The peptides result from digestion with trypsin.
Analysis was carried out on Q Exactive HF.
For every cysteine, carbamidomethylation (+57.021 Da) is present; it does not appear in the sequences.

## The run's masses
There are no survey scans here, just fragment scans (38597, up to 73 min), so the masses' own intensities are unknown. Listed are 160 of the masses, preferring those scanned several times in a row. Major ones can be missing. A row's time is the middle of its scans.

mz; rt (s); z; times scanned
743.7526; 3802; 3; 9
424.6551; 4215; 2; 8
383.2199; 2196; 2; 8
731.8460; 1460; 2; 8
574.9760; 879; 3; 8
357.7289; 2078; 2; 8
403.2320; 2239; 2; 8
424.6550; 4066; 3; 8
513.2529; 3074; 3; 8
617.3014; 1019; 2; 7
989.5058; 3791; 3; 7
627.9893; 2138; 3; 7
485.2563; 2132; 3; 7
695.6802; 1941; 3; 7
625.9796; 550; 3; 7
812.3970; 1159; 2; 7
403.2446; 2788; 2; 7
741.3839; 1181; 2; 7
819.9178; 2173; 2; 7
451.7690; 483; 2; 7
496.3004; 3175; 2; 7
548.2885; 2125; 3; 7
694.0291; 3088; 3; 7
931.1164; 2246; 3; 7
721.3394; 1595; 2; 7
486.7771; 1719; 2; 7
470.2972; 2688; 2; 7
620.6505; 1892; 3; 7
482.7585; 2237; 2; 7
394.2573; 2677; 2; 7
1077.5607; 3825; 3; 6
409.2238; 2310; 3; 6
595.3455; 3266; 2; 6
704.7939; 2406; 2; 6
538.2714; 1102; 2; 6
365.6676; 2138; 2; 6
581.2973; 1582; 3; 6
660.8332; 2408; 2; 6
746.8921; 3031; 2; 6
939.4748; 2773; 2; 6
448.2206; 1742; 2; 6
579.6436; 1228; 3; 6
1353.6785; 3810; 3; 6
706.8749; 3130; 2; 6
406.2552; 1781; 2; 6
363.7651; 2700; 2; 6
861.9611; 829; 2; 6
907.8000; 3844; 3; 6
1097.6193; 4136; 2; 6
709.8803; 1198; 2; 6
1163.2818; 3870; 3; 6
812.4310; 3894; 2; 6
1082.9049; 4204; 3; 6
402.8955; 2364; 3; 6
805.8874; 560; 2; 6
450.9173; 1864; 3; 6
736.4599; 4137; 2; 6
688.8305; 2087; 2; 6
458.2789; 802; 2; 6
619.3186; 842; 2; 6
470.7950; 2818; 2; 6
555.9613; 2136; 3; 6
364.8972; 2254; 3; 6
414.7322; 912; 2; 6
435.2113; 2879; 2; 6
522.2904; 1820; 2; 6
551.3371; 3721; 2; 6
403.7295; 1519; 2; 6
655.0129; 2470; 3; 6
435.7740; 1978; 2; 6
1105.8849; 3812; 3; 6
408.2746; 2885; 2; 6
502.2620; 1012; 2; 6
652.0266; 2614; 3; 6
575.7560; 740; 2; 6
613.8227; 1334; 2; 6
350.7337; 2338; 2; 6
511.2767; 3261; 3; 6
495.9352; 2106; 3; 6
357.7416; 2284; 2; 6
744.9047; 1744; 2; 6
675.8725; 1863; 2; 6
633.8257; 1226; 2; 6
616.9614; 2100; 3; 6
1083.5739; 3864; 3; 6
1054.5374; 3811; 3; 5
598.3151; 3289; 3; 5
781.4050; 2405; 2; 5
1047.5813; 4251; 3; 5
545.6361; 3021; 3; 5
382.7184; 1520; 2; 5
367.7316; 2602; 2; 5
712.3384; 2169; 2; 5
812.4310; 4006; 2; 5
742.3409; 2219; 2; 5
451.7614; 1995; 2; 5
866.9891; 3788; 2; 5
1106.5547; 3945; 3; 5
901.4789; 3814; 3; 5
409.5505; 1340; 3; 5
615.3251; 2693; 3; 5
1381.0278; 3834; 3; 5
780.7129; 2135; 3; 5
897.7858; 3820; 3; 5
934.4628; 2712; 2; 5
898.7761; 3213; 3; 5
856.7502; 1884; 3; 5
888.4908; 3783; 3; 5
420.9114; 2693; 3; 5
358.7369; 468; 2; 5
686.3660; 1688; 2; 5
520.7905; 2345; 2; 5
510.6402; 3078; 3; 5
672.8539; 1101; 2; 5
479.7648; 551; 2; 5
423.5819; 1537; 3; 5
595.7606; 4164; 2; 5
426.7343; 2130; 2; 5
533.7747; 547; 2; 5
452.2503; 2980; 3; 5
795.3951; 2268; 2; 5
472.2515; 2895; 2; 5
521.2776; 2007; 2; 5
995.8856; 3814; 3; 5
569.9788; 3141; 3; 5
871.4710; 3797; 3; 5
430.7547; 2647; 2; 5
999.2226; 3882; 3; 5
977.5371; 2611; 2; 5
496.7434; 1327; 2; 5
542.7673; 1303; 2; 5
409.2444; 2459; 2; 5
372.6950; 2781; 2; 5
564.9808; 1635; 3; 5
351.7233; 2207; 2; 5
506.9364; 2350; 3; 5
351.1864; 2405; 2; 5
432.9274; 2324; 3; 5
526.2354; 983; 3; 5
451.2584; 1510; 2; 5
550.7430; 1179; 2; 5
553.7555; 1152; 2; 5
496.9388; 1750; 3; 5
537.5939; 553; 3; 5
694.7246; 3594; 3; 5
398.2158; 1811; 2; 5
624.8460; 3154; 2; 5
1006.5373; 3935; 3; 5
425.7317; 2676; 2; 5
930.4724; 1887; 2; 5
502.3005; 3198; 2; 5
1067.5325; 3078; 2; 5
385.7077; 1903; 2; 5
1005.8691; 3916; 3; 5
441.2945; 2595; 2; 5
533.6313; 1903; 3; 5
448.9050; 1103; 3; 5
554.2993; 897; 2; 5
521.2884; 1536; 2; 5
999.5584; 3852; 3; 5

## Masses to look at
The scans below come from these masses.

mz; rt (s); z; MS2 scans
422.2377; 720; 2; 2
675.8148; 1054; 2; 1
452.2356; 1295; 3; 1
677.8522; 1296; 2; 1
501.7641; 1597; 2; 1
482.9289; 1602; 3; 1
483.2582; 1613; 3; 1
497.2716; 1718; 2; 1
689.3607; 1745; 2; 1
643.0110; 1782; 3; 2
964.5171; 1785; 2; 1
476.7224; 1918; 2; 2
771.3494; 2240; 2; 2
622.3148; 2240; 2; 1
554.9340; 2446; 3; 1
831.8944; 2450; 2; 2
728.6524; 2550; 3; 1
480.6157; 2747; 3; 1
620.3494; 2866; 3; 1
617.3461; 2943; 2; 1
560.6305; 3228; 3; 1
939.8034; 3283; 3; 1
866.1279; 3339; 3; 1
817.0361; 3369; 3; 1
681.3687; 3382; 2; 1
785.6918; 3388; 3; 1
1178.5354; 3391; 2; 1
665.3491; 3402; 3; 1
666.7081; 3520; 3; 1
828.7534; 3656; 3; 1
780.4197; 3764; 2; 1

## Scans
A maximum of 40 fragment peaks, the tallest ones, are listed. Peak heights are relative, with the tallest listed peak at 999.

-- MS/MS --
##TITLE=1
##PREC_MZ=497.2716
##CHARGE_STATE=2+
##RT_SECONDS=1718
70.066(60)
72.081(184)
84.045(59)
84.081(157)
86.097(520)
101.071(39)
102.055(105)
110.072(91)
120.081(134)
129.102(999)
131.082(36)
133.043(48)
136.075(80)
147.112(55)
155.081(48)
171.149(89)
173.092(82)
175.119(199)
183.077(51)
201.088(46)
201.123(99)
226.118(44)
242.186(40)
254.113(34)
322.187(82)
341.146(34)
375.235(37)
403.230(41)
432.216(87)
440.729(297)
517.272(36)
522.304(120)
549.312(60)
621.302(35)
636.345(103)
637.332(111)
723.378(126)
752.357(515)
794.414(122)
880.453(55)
Peaks accounted for:
- y1, 175.12
- y2, 322.19
- y4, 522.30
- y5, 637.33
- y6, 752.36
- b2, 242.19
- immonium K-NH3, 84.08
- immonium L/I, 86.10
- immonium F, 120.08
Putative peptide: KLDDSLFR
Assignment confidence: 98%

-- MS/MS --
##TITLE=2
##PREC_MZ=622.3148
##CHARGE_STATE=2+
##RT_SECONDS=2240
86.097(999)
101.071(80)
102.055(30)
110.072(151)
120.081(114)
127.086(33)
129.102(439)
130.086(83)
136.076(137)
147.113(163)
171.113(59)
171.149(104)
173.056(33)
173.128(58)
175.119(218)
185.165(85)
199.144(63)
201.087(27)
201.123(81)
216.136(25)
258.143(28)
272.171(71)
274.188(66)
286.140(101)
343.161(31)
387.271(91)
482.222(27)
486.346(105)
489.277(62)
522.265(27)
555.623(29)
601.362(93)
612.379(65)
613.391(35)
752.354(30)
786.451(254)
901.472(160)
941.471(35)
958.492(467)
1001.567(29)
Peaks accounted for:
- y1, 175.12
- y2, 274.19
- y3, 387.27
- y4, 486.35
- y5, 601.36
- y7, 786.45
- y8, 901.47
- y9, 958.49
- b2, 173.06
- b3, 286.14
- b4, 343.16
- y9-NH3, 941.47
- a3, 258.14
- int(IG), 171.11
- immonium L/I, 86.10
- immonium Q, 101.07
Putative peptide: GDIGDGQDVLVR
Assignment confidence: 99%

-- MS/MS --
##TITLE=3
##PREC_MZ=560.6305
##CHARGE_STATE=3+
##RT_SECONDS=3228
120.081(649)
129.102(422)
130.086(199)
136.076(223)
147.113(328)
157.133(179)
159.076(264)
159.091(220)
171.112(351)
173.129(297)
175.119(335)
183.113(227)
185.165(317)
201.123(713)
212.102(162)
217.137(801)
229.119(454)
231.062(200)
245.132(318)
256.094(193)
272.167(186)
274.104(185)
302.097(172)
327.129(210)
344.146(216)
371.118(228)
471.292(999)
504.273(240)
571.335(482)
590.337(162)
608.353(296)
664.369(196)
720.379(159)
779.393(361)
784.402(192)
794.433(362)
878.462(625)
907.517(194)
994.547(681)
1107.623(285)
Peaks accounted for:
- y1, 147.11
- y4, 471.29
- y5, 608.35
- y6, 794.43
- y7, 907.52
- y8, 994.55
- y9, 1107.62
- b2, 229.12
- b3, 344.15
- y1-H2O, 129.10
- y1-NH3, 130.09
- a2, 201.12
- int(DAS-H2O), 256.09
- int(DAS), 274.10
- int(DDA), 302.10
- immonium W, 159.09
Putative peptide: IDDASALSLWHPNLK
Assignment confidence: 99%

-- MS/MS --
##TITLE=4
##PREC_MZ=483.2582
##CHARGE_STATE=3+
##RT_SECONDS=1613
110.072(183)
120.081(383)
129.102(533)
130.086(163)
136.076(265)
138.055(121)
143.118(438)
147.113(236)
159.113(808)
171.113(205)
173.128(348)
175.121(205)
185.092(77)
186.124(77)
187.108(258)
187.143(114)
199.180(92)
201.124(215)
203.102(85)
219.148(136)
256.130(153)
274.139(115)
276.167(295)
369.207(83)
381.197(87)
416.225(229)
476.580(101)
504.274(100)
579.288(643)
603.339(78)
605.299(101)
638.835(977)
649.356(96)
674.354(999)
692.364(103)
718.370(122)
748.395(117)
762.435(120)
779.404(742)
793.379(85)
Peaks accounted for:
- y1, 175.12
- y2, 276.17
- y4, 504.27
- y5, 603.34
- y11++, 638.84
- y12++, 674.35
- b2, 171.11
- a2, 143.12
- immonium Y, 136.08
Putative peptide: VAGYRAPEVVETR with an M+1 precursor
Assignment confidence: 90%

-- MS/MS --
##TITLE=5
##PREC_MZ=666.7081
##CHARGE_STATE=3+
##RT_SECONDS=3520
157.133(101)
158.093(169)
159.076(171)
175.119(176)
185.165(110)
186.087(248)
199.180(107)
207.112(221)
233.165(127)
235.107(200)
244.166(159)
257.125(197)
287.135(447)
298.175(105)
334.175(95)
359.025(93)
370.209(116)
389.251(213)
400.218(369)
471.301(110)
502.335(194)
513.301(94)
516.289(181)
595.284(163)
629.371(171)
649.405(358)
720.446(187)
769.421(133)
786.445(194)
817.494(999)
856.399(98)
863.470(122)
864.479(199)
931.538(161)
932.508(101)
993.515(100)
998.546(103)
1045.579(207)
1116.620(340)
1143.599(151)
Peaks accounted for:
- y1, 175.12
- y3, 389.25
- y4, 502.34
- y5, 649.41
- y6, 720.45
- y7, 817.49
- y8, 931.54
- y9, 1045.58
- y10, 1116.62
- b2, 159.08
- b3, 287.14
- b4, 400.22
- b5, 513.30
- b8, 769.42
- y1-NH3, 158.09
- int(GQ), 186.09
- int(GQA), 257.13
- int(IGQA), 370.21
Putative peptide: SAQLIGQAIANNPAFITLR
Assignment confidence: 99%
Probable second peptide in the scan: THNLEPYFESFINNLR, 3+, precursor 665.33. Ions: y4 516.29, b5 595.28, y5 629.37, y7 863.47

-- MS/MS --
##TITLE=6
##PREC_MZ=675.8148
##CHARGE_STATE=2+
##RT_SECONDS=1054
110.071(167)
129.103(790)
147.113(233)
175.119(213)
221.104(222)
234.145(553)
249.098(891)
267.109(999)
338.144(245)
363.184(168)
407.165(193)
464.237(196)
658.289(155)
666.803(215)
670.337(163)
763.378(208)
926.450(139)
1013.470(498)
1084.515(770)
Peaks accounted for:
- y1, 147.11
- y2, 234.15
- y3, 363.18
- y4, 464.24
- y7, 763.38
- y8, 926.45
- y9, 1013.47
- y10, 1084.52
- b2, 267.11
- b3, 338.14
- y1-H2O, 129.10
- b2-H2O, 249.10
- b4-H2O, 407.17
- parent-H2O++, 666.80
- immonium H, 110.07
Putative peptide: EHASYGEITESK
Assignment confidence: 99%

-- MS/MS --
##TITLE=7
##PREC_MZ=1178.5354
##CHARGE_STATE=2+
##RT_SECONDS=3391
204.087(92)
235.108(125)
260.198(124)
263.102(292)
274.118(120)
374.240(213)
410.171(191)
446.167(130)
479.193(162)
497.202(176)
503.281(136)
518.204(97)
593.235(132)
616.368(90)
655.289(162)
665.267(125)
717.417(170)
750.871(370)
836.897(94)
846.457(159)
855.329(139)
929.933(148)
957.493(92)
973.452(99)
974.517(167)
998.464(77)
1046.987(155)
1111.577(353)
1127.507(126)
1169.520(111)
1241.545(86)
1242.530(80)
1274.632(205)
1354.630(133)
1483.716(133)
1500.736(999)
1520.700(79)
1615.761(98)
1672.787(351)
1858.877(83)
Peaks accounted for:
- y2, 260.20
- y3, 374.24
- y4, 503.28
- y5, 616.37
- y6, 717.42
- y7, 846.46
- y8, 974.52
- y9, 1111.58
- y10, 1274.63
- y12, 1500.74
- y12++, 750.87
- y13, 1615.76
- y14, 1672.79
- y14++, 836.90
- y15, 1858.88
- y15++, 929.93
- y16++, 973.45
- y17++, 1046.99
- b2, 263.10
- b3, 410.17
- b4, 497.20
- b7, 855.33
- y8-NH3, 957.49
- y12-NH3, 1483.72
- b4-H2O, 479.19
- b5-H2O, 665.27
- a2, 235.11
- parent-NH3++, 1169.52
- int(SW), 274.12
- int(SWGD), 446.17
- int(PEYHQ), 655.29
Putative peptide: FDFSWGDPEYHQETLENLK with an M+1 precursor
Assignment confidence: 99%

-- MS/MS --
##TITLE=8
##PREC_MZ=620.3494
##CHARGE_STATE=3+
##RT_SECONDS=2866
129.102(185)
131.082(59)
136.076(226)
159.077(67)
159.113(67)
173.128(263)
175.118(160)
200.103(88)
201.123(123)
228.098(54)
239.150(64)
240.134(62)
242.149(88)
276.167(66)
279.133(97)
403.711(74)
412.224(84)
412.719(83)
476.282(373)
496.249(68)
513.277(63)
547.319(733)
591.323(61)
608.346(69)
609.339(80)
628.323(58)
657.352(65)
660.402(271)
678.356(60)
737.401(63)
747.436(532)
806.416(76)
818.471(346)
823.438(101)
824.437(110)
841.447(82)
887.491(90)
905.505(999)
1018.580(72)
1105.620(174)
Peaks accounted for:
- y1, 175.12
- y2, 276.17
- y4, 476.28
- y5, 547.32
- y6, 660.40
- y7, 747.44
- y8, 818.47
- y9, 905.51
- y10, 1018.58
- y11, 1105.62
- b4, 513.28
- b7, 841.45
- y9-H2O, 887.49
- b2-H2O, 239.15
- b2-NH3, 240.13
- b4-NH3, 496.25
- b5-H2O, 608.35
- b5-NH3, 609.34
- b7-H2O, 823.44
- b7-H2O++, 412.22
- b7-NH3++, 412.72
- b11-H2O++, 591.32
- int(SA-CO), 131.08
- int(SA), 159.08
- int(SI-CO), 173.13
- int(SI), 201.12
- int(QL), 242.15
Putative peptide: QKQQLQSISASLASLTR
Assignment confidence: 99%

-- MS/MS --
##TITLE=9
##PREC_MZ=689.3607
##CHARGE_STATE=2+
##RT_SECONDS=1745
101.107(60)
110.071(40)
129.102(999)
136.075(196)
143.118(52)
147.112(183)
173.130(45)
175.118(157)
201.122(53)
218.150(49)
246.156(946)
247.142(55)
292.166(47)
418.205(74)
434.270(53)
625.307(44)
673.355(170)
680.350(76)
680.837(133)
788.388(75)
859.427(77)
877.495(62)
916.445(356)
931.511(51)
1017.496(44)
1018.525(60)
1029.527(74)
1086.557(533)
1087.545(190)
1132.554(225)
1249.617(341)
Peaks accounted for:
- y1, 175.12
- y2, 246.16
- y6, 673.36
- y7, 788.39
- y8, 859.43
- y9, 916.45
- y10, 1029.53
- y11, 1086.56
- y12, 1249.62
- y12++, 625.31
- b2, 292.17
- b11, 1132.55
- a1, 101.11
- parent-H2O++, 680.35
- parent-NH3++, 680.84
- immonium Y, 136.08
Putative peptide: KYGLGADNVVDAR
Assignment confidence: 99%

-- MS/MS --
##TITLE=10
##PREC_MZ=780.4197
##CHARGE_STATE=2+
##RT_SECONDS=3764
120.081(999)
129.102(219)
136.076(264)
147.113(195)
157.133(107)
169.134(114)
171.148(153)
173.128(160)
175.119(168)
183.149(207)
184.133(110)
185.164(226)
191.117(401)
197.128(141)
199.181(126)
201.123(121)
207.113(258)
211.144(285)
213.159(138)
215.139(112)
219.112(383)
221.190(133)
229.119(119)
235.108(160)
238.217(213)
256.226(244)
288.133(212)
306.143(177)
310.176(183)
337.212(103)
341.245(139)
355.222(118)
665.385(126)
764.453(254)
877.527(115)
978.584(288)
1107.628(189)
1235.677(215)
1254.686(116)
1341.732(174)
Peaks accounted for:
- y1, 147.11
- y2, 310.18
- y5, 665.39
- y6, 764.45
- y7, 877.53
- y8, 978.58
- y9, 1107.63
- y10, 1254.69
- y11, 1341.73
- b2, 219.11
- b3, 306.14
- y1-H2O, 129.10
- b3-H2O, 288.13
- a2, 191.12
- int(IV-CO), 185.16
- int(TI-H2O), 197.13
- int(VE-CO), 201.12
- int(SF-CO), 207.11
- int(IV), 213.16
- int(TI), 215.14
- int(VE), 229.12
- int(SF), 235.11
- immonium F, 120.08
- immonium Y, 136.08
Putative peptide: FASFETIVELIYK
Assignment confidence: 99%

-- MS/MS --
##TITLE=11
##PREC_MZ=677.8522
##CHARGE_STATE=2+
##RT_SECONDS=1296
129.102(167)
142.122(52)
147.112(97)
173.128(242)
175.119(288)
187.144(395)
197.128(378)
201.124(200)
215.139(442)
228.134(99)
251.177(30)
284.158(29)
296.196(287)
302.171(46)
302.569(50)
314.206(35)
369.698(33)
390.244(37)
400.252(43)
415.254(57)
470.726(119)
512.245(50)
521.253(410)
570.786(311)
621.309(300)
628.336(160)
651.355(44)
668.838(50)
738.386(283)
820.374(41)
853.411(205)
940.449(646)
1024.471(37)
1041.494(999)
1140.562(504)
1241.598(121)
Peaks accounted for:
- y1, 175.12
- y3, 390.24
- y5, 651.36
- y6, 738.39
- y6++, 369.70
- y7, 853.41
- y8, 940.45
- y8++, 470.73
- y9, 1041.49
- y9++, 521.25
- y10, 1140.56
- y10++, 570.79
- y11, 1241.60
- y11++, 621.31
- b2, 215.14
- b3, 314.21
- b4, 415.25
- y9-NH3, 1024.47
- y9-H2O++, 512.25
- b2-H2O, 197.13
- b3-H2O, 296.20
- a2, 187.14
- parent-H2O++, 668.84
- int(TV-CO), 173.13
- int(TV), 201.12
- int(TVT-H2O), 284.16
- int(TVT), 302.17
Putative peptide: ITVTSDSNFSKR
Assignment confidence: 99%

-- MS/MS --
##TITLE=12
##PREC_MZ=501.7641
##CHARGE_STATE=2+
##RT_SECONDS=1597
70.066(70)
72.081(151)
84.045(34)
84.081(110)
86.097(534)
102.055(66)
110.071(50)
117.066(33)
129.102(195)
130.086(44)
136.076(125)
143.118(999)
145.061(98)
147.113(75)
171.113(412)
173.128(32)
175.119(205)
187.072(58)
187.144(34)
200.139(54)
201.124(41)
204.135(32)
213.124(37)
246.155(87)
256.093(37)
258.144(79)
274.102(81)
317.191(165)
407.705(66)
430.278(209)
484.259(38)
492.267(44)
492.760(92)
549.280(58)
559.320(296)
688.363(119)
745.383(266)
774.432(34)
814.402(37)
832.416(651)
Peaks accounted for:
- y1, 175.12
- y2, 246.16
- y3, 317.19
- y4, 430.28
- y5, 559.32
- y6, 688.36
- y7, 745.38
- y8, 832.42
- b2, 171.11
- b3, 258.14
- y8-H2O, 814.40
- y8-H2O++, 407.71
- a2, 143.12
- parent-H2O++, 492.76
- int(SG-CO), 117.07
- int(SG), 145.06
- int(LS-CO), 173.13
- int(GE), 187.07
- int(LS), 201.12
- int(SGE-H2O), 256.09
- int(SGE), 274.10
- immonium E-H2O, 84.05
- immonium L/I, 86.10
- immonium E, 102.06
Putative peptide: GLSGEELAAR
Assignment confidence: 99%

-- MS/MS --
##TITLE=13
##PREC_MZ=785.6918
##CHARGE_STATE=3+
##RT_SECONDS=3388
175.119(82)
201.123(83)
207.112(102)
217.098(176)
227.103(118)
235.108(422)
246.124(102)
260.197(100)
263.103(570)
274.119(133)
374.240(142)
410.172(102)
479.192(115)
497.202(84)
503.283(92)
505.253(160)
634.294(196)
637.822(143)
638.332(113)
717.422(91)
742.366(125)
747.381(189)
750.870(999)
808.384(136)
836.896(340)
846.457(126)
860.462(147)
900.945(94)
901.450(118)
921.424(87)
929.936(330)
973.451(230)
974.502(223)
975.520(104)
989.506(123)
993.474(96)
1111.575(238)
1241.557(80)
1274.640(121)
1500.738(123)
Peaks accounted for:
- y2, 260.20
- y3, 374.24
- y4, 503.28
- y7, 846.46
- y9, 1111.58
- y10, 1274.64
- y10++, 637.82
- y12, 1500.74
- y12++, 750.87
- y13++, 808.38
- y14++, 836.90
- y15++, 929.94
- y16++, 973.45
- b2, 263.10
- b3, 410.17
- b4, 497.20
- y15-NH3++, 921.42
- b4-H2O, 479.19
- a2, 235.11
- int(PE), 227.10
- int(SW-CO), 246.12
- int(SW), 274.12
Putative peptide: FDFSWGDPEYHQETLENLK
Assignment confidence: 99%

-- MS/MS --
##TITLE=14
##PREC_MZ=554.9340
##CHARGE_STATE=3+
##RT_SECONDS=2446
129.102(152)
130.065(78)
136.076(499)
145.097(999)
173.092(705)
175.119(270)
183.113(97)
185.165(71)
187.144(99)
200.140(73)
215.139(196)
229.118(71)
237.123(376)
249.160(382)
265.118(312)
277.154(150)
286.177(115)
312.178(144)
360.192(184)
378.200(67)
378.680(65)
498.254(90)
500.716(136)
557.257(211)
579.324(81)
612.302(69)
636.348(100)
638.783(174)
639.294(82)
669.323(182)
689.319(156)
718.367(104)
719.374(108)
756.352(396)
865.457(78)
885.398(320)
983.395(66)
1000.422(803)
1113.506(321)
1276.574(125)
Peaks accounted for:
- y1, 175.12
- y2, 312.18
- y3, 498.25
- y4, 612.30
- y5, 669.32
- y6, 756.35
- y6++, 378.68
- y7, 885.40
- y8, 1000.42
- y8++, 500.72
- y9, 1113.51
- y9++, 557.26
- y10, 1276.57
- y10++, 638.78
- y11++, 689.32
- b2, 173.09
- b3, 286.18
- y8-NH3, 983.40
- a2, 145.10
- int(IT-CO), 187.14
- int(IT), 215.14
- int(ID), 229.12
- int(TY-CO), 237.12
- int(YI-CO), 249.16
- int(TY), 265.12
- int(YI), 277.15
- int(ITY-H2O), 360.19
- int(ITY), 378.20
- immonium Y, 136.08
Putative peptide: TAITYIDESGNWHR
Assignment confidence: 99%

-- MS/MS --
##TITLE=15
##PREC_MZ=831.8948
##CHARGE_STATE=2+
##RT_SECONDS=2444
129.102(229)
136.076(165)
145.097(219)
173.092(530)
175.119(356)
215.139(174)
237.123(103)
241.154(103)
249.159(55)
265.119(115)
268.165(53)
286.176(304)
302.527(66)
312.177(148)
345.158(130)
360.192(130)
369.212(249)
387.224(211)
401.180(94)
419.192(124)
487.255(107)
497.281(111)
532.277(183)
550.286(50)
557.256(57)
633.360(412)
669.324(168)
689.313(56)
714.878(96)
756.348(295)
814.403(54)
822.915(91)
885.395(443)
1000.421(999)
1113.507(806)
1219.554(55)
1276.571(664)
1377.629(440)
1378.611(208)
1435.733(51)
Same neutral mass as scan 14, at another charge and at about the same time. Shared peaks include scan 14's y5, y6, y7, y8, y9, y9++, y10 and y11++.
Peaks accounted for:
- y1, 175.12
- y2, 312.18
- y5, 669.32
- y6, 756.35
- y7, 885.40
- y8, 1000.42
- y9, 1113.51
- y9++, 557.26
- y10, 1276.57
- y11, 1377.63
- y11++, 689.31
- b2, 173.09
- b3, 286.18
- b4, 387.22
- b5, 550.29
- b3-H2O, 268.17
- b4-H2O, 369.21
- b5-H2O, 532.28
- a2, 145.10
- int(IT), 215.14
- int(TY-CO), 237.12
- int(TY), 265.12
- immonium Y, 136.08
Putative peptide: TAITYIDESGNWHR
Assignment confidence: 99%

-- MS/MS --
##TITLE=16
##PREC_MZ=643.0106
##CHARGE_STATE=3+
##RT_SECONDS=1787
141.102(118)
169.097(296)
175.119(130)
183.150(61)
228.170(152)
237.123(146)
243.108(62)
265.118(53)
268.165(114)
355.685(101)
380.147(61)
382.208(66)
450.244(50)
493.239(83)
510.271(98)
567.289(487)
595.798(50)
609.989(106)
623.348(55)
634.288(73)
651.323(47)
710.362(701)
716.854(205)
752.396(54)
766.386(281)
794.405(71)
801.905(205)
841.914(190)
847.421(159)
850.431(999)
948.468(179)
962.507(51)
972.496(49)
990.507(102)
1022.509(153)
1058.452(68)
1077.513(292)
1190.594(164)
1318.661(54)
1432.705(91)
Peaks accounted for:
- y1, 175.12
- y3, 450.24
- y5, 710.36
- y5++, 355.69
- y6, 847.42
- y7, 948.47
- y8, 1077.51
- y9, 1190.59
- y9++, 595.80
- y10, 1318.66
- y11, 1432.71
- y11++, 716.85
- y12++, 766.39
- y13++, 801.91
- y14++, 850.43
- y14+++, 567.29
- y15+++, 609.99
- b2, 228.17
- y10-NH3++, 651.32
- y14-NH3++, 841.91
- int(PA-CO), 141.10
- int(PA), 169.10
- int(NQ), 243.11
- int(PAV), 268.17
- int(PAVN), 382.21
- int(PAVNQI), 623.35
Putative peptide: VKPAVNQIETHPYFQR
Assignment confidence: 99%

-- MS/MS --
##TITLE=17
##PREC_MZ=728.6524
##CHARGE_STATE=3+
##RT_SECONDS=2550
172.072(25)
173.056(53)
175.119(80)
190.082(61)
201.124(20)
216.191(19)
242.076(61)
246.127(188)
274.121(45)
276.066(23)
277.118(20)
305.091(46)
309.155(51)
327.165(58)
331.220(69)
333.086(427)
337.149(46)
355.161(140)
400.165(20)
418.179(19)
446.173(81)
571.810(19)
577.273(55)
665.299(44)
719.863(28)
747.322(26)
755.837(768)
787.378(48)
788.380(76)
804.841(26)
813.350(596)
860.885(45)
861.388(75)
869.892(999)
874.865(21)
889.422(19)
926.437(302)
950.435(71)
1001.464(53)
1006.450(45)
Peaks accounted for:
- y1, 175.12
- y2, 331.22
- y8++, 577.27
- y12++, 755.84
- y13++, 813.35
- y14++, 869.89
- y15++, 926.44
- y16++, 1006.45
- b2, 173.06
- b3, 333.09
- b4, 446.17
- y7-NH3, 950.44
- y12-NH3++, 747.32
- y13-NH3++, 804.84
- y14-H2O++, 860.89
- a3, 305.09
- int(GN), 172.07
- int(CI-CO), 246.13
- int(CI), 274.12
- int(DC), 276.07
- y14-H2O++ 13C, 861.39
Putative peptide: GDCIIDGGNEWYENTERR
Assignment confidence: 90%

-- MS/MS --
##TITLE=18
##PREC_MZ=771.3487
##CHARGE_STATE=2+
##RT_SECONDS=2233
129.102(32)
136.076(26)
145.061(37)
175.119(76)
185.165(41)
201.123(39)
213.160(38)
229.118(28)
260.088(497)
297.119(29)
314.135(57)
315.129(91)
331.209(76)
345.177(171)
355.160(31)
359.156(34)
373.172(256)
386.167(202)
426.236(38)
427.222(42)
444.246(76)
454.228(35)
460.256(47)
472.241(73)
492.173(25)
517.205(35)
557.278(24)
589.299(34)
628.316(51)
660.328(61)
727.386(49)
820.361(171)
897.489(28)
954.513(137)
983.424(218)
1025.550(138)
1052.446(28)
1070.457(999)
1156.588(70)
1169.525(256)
Peaks accounted for:
- y1, 175.12
- y3, 331.21
- y4, 460.26
- y5, 589.30
- y6, 660.33
- y7, 820.36
- y8, 983.42
- y9, 1070.46
- y10, 1169.53
- b2, 145.06
- b3, 260.09
- b4, 373.17
- b5, 472.24
- y9-H2O, 1052.45
- b4-H2O, 355.16
- b5-H2O, 454.23
- a4, 345.18
- a5, 444.25
- int(LV-CO), 185.17
- int(DL-CO), 201.12
- int(LV), 213.16
- int(DL), 229.12
- immonium Y, 136.08
Putative peptide: SGDLVSYCAEEGVR
Assignment confidence: 99%

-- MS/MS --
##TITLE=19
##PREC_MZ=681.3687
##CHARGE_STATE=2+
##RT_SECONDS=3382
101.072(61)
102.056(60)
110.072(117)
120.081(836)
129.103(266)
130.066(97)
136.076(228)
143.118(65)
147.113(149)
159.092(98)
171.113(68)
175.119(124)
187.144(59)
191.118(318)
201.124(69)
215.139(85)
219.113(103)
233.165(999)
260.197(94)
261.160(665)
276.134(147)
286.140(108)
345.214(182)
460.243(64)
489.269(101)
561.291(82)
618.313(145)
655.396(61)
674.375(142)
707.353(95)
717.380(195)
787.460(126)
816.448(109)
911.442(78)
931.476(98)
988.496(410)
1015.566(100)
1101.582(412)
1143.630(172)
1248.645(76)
Peaks accounted for: nothing assigned
Putative peptide: no peptide assigned

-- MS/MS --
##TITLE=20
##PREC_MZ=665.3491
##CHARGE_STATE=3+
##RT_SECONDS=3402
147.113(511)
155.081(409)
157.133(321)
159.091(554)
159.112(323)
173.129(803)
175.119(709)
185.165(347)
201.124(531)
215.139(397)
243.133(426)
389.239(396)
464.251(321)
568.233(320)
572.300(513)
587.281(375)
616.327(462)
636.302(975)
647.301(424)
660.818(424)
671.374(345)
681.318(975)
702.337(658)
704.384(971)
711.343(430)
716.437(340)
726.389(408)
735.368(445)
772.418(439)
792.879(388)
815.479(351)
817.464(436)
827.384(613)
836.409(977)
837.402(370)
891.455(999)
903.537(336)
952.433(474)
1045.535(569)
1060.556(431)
Peaks accounted for:
- y1, 147.11
- y4, 464.25
- y6, 636.30
- y7, 735.37
- y8, 836.41
- b2, 201.12
- b5, 568.23
- b6, 681.32
- b8, 891.46
- b10, 1045.54
- y6-CH4SO, 572.30
- y7-CH4SO, 671.37
- y8-CH4SO, 772.42
- a2, 173.13
Putative peptide: SLDDHLPLPGITVGDIGM[+15.9949]K
Assignment confidence: 99%

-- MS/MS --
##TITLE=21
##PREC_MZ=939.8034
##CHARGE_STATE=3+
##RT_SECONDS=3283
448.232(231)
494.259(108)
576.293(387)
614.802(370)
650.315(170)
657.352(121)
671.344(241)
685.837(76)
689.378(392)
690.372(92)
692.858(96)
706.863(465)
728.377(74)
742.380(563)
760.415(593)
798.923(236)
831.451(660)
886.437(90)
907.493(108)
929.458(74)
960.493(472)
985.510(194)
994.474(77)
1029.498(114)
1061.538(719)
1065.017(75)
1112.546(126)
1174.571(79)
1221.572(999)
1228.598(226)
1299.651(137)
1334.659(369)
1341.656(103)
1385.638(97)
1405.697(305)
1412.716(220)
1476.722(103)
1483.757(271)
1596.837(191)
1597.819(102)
Peaks accounted for:
- y3, 448.23
- y4, 576.29
- y5, 689.38
- y6, 760.42
- y7, 831.45
- y8, 960.49
- y9, 1061.54
- y10, 1221.57
- y11, 1334.66
- y12, 1405.70
- y13, 1476.72
- b8, 886.44
- b9, 985.51
- b12, 1228.60
- b12++, 614.80
- b13++, 671.34
- b14, 1412.72
- b14++, 706.86
- b15, 1483.76
- b15++, 742.38
- b16, 1596.84
- b16++, 798.92
- b18++, 929.46
- b20++, 1029.50
- b21++, 1065.02
- b22-H2O++, 1112.55
Putative peptide: IAKDTHGYVGADLAALCTEAALQCIR
Assignment confidence: 50%
Close rivals: IAKDTHGYVGADLAAICTEAALQCIR 50%
The sequence fits with Ile and with Leu.

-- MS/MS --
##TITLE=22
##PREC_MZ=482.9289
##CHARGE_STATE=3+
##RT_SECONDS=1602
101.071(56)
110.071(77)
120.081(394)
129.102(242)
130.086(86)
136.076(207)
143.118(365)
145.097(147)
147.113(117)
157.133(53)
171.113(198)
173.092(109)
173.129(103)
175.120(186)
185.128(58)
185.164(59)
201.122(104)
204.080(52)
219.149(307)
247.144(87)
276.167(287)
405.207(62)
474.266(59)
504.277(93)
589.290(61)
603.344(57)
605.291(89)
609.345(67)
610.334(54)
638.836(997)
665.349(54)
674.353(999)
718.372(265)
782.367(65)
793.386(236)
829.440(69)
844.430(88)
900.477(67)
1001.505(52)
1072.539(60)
Peaks accounted for:
- y1, 175.12
- y2, 276.17
- y3, 405.21
- y4, 504.28
- y5, 603.34
- y7, 829.44
- y8, 900.48
- y11++, 638.84
- y12++, 674.35
- b2, 171.11
- b8, 844.43
- y12-H2O++, 665.35
- a2, 143.12
- immonium Y, 136.08
Putative peptide: VAGYRAPEVVETR
Assignment confidence: 99%

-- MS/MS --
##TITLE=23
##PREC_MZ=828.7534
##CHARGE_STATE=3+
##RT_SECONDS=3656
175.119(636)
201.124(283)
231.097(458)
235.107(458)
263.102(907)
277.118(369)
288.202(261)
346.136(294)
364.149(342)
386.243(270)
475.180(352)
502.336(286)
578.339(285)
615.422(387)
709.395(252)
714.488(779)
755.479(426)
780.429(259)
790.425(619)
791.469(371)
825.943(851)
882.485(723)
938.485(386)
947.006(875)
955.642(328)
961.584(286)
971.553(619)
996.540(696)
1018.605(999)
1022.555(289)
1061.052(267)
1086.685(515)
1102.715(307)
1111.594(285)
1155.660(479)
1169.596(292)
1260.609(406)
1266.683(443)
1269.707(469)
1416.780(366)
Peaks accounted for:
- y1, 175.12
- y2, 288.20
- y6, 791.47
- y8, 961.58
- y9, 1018.61
- y10, 1155.66
- y10++, 578.34
- y11, 1269.71
- y12, 1416.78
- y13++, 790.43
- y14++, 825.94
- y15++, 882.49
- y16++, 947.01
- y17++, 996.54
- y18++, 1061.05
- y19++, 1111.59
- b2, 263.10
- b3, 364.15
- y16-NH3++, 938.49
- b3-H2O, 346.14
- b4-H2O, 475.18
- a2, 235.11
- int(TE), 231.10
Putative peptide: FDTEVELAYFNHGGILQYVIR
Assignment confidence: 99%

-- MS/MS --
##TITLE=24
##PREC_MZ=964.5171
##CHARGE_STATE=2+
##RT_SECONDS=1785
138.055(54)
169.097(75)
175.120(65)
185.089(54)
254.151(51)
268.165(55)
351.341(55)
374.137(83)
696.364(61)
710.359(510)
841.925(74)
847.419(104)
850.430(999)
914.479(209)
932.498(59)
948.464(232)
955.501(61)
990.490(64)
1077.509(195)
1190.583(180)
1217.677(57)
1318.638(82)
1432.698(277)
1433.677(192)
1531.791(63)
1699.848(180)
Peaks accounted for:
- y1, 175.12
- y5, 710.36
- y6, 847.42
- y7, 948.46
- y8, 1077.51
- y9, 1190.58
- y10, 1318.64
- y11, 1432.70
- y14, 1699.85
- y14++, 850.43
- y15++, 914.48
- b11, 1217.68
- y14-NH3++, 841.93
- parent-NH3++, 955.50
- int(PA), 169.10
- int(PAV), 268.17
Putative peptide: VKPAVNQIETHPYFQR with an M+1 precursor
Assignment confidence: 99%

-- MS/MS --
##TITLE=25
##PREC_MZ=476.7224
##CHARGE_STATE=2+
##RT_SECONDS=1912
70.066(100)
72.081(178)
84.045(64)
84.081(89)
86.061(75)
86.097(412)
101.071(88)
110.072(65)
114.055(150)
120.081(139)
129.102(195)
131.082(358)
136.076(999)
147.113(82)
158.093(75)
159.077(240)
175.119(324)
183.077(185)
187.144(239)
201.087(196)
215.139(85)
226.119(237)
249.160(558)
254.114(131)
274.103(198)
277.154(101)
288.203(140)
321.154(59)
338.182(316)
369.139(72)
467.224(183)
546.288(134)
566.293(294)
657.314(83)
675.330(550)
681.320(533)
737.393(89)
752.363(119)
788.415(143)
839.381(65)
Peaks accounted for:
- y1, 175.12
- y2, 338.18
- y3, 467.22
- y4, 566.29
- y5, 681.32
- y6, 752.36
- b1, 114.06
- b2, 201.09
- y1-NH3, 158.09
- y2-NH3, 321.15
- b2-H2O, 183.08
- b3-H2O, 254.11
- b4-H2O, 369.14
- a1, 86.06
- int(SA-CO), 131.08
- int(SA), 159.08
- int(SAD), 274.10
- immonium V, 72.08
- immonium E-H2O, 84.05
- immonium Y, 136.08
Putative peptide: [+42.0106]-ASADVEYR
Assignment confidence: 99%

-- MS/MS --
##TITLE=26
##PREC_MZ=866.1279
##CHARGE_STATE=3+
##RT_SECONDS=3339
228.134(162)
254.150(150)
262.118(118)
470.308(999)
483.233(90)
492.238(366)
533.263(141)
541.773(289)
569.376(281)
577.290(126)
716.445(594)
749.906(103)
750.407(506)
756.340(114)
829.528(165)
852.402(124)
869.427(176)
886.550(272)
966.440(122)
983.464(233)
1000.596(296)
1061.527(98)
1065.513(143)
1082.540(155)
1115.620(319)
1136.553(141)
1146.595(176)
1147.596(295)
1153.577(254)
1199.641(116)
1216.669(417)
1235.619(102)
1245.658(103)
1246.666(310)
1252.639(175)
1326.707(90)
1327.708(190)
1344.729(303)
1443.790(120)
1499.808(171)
Peaks accounted for:
- y4, 470.31
- y5, 569.38
- y6, 716.45
- y7, 829.53
- y8, 886.55
- y9, 1000.60
- y10, 1115.62
- y11, 1216.67
- y12, 1344.73
- y13, 1443.79
- b6, 756.34
- b7, 869.43
- b8, 983.46
- b8++, 492.24
- b9, 1082.54
- b9++, 541.77
- b10, 1153.58
- b10++, 577.29
- b11, 1252.64
- y11-NH3, 1199.64
- y12-H2O, 1326.71
- y12-NH3, 1327.71
- b7-NH3, 852.40
- b8-NH3, 966.44
- b8-H2O++, 483.23
- b9-NH3, 1065.51
- b9-NH3++, 533.26
- b10-NH3, 1136.55
- b11-NH3, 1235.62
- int(NI), 228.13
Putative peptide: QYHNVNINVAVQTDNGLFVPVVR
Assignment confidence: 99%

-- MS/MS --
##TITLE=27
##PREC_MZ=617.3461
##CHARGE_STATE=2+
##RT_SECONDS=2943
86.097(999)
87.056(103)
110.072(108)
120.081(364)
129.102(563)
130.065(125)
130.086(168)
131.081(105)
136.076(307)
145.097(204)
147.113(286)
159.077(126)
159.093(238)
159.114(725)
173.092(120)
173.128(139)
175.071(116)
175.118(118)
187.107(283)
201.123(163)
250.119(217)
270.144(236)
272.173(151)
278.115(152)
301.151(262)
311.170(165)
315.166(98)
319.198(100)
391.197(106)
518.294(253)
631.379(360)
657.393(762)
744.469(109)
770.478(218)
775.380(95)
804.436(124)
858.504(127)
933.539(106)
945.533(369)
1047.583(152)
Peaks accounted for:
- y1, 147.11
- y6, 657.39
- y7, 770.48
- y8, 933.54
- y9, 1047.58
- b2, 187.11
- b3, 301.15
- y1-H2O, 129.10
- y1-NH3, 130.09
- a2, 159.11
- int(LS-CO), 173.13
- int(LS), 201.12
- int(NY-CO), 250.12
- int(NY), 278.12
- int(PNV), 311.17
- int(NYL), 391.20
- immonium L/I, 86.10
- immonium N, 87.06
- immonium Y, 136.08
Putative peptide: SVNYLPNVLSK
Assignment confidence: 99%

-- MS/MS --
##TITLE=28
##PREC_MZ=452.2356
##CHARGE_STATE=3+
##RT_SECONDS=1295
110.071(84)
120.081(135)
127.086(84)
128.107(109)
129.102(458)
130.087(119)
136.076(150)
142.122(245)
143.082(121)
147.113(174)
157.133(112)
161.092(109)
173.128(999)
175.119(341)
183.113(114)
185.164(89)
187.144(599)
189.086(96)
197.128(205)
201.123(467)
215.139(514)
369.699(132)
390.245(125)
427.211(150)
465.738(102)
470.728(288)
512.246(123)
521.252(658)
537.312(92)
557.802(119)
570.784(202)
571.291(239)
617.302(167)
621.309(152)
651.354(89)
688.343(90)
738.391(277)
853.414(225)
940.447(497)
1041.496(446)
The same neutral mass as scan 11, in a different charge state and at about the same time. The peaks in common include scan 11's y6++, y7, y8, y8++, y9, y9++, y10++ and y11++.
Peaks accounted for:
- y1, 175.12
- y3, 390.25
- y4, 537.31
- y5, 651.35
- y6, 738.39
- y6++, 369.70
- y7, 853.41
- y7++, 427.21
- y8, 940.45
- y8++, 470.73
- y9, 1041.50
- y9++, 521.25
- y10++, 570.78
- y11++, 621.31
- b2, 215.14
- y9-H2O++, 512.25
- b2-H2O, 197.13
- a2, 187.14
- int(TS-CO), 161.09
- int(TV-CO), 173.13
- int(TV-H2O), 183.11
- int(TS), 189.09
- int(TV), 201.12
- immonium F, 120.08
- y10++ 13C, 571.29
Putative peptide: ITVTSDSNFSKR
Assignment confidence: 99%

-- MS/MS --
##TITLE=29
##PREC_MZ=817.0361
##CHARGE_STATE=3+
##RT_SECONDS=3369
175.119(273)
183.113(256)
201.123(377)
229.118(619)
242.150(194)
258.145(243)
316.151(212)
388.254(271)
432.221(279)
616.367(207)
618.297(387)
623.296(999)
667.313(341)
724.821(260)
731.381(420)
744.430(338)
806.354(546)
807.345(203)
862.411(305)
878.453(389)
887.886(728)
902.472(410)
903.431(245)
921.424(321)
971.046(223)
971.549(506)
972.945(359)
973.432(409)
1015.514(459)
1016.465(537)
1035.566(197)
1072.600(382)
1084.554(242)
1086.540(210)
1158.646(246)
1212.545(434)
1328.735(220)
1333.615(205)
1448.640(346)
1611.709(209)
Peaks accounted for:
- y1, 175.12
- y4, 432.22
- y5, 618.30
- y6, 731.38
- y7, 878.45
- y8, 1015.51
- y9, 1086.54
- y11, 1333.62
- y11++, 667.31
- y12, 1448.64
- y12++, 724.82
- y13, 1611.71
- y13++, 806.35
- y14++, 887.89
- y16++, 972.95
- y17++, 1016.47
- b2, 229.12
- b3, 316.15
- a2, 201.12
- int(SGL), 258.15
Putative peptide: LDSTSGLYYDCSAHFLWAGER with an M+1 precursor
Assignment confidence: 99%

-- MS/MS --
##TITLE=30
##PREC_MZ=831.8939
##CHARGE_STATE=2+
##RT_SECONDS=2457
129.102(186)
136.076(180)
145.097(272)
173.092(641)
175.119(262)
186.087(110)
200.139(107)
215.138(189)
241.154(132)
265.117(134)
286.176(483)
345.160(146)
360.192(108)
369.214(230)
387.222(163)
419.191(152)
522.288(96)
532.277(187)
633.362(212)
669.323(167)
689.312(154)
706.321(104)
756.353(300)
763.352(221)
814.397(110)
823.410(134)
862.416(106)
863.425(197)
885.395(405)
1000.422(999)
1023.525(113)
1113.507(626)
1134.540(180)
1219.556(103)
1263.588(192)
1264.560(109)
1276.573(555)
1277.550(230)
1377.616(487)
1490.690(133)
Same precursor as scan 15 and at about the same time. The peaks in common include scan 15's y5, y6, y7, y8, y9, y10, y11 and y11++.
Peaks accounted for:
- y1, 175.12
- y5, 669.32
- y6, 756.35
- y7, 885.40
- y8, 1000.42
- y9, 1113.51
- y10, 1276.57
- y11, 1377.62
- y11++, 689.31
- y12, 1490.69
- b2, 173.09
- b3, 286.18
- b4, 387.22
- b4-H2O, 369.21
- b5-H2O, 532.28
- a2, 145.10
- int(IT), 215.14
- int(TY), 265.12
- immonium Y, 136.08
Putative peptide: TAITYIDESGNWHR
Assignment confidence: 99%

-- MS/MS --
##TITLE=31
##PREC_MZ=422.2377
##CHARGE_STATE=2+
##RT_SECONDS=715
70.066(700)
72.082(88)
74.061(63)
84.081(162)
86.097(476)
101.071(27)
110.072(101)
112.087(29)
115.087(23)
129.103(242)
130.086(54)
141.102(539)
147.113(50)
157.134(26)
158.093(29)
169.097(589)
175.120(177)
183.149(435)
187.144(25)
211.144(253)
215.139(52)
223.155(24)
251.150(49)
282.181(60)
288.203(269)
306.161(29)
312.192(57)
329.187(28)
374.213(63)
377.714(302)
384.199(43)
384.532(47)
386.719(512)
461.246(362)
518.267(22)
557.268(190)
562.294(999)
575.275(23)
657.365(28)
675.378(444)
Peaks accounted for:
- y1, 175.12
- y3, 374.21
- y4, 461.25
- y5, 562.29
- y6, 675.38
- y7++, 386.72
- b2, 169.10
- b3, 282.18
- y1-NH3, 158.09
- y6-H2O, 657.37
- y6-H2O++, 329.19
- y7-H2O++, 377.71
- a2, 141.10
- int(PL-CO), 183.15
- int(LT-CO), 187.14
- int(PL), 211.14
- int(LT), 215.14
- int(PLT), 312.19
- immonium P, 70.07
- immonium T, 74.06
- immonium L/I, 86.10
- immonium Q, 101.07
- immonium R-NH3, 112.09
Putative peptide: APLTSAQR
Assignment confidence: 99%

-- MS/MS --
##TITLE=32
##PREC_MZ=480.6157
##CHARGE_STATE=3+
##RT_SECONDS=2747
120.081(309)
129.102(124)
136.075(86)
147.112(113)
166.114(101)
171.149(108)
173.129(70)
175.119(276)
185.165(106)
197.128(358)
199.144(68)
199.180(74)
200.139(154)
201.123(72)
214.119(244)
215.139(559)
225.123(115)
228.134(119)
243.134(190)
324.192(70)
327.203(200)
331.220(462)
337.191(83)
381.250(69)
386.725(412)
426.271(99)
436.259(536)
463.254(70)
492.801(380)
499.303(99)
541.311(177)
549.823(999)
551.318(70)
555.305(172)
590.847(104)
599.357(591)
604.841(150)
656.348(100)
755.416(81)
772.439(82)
Peaks accounted for:
- y1, 175.12
- y2, 331.22
- y2++, 166.11
- y6++, 337.19
- y7, 772.44
- y7++, 386.73
- y8++, 436.26
- y9++, 492.80
- y10++, 549.82
- y11++, 599.36
- b2, 243.13
- y6-NH3, 656.35
- y7-NH3, 755.42
- y10-NH3++, 541.31
- y11-NH3++, 590.85
- b2-H2O, 225.12
- b3-H2O, 324.19
- b5-H2O, 551.32
- a2, 215.14
- int(VV-CO), 171.15
- int(VV), 199.14
- int(NL-CO), 200.14
- int(VN), 214.12
- int(NL), 228.13
- int(LVN), 327.20
- int(VNLV), 426.27
Putative peptide: ELVNLVVVAGDRR
Assignment confidence: 99%

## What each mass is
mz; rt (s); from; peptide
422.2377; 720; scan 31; APLTSAQR
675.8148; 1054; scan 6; EHASYGEITESK
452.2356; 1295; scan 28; ITVTSDSNFSKR
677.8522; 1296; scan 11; ITVTSDSNFSKR
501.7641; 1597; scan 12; GLSGEELAAR
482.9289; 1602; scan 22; VAGYRAPEVVETR
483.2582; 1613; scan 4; VAGYRAPEVVETR with an M+1 precursor
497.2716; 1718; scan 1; KLDDSLFR
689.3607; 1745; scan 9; KYGLGADNVVDAR
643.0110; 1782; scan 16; VKPAVNQIETHPYFQR
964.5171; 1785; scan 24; VKPAVNQIETHPYFQR with an M+1 precursor
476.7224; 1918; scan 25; [+42.0106]-ASADVEYR
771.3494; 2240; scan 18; SGDLVSYCAEEGVR
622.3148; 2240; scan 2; GDIGDGQDVLVR
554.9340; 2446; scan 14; TAITYIDESGNWHR
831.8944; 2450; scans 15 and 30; TAITYIDESGNWHR
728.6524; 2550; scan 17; GDCIIDGGNEWYENTERR
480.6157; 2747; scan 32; ELVNLVVVAGDRR
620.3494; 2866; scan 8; QKQQLQSISASLASLTR
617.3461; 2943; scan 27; SVNYLPNVLSK
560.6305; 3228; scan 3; IDDASALSLWHPNLK
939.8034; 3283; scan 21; IAKDTHGYVGADLAALCTEAALQCIR (I or L uncertain)
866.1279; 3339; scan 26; QYHNVNINVAVQTDNGLFVPVVR
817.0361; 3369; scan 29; LDSTSGLYYDCSAHFLWAGER with an M+1 precursor
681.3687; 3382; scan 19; unlabelled
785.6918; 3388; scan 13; FDFSWGDPEYHQETLENLK
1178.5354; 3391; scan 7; FDFSWGDPEYHQETLENLK with an M+1 precursor
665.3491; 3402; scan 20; SLDDHLPLPGITVGDIGM[+15.9949]K
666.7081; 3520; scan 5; SAQLIGQAIANNPAFITLR
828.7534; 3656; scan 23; FDTEVELAYFNHGGILQYVIR
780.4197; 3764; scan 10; FASFETIVELIYK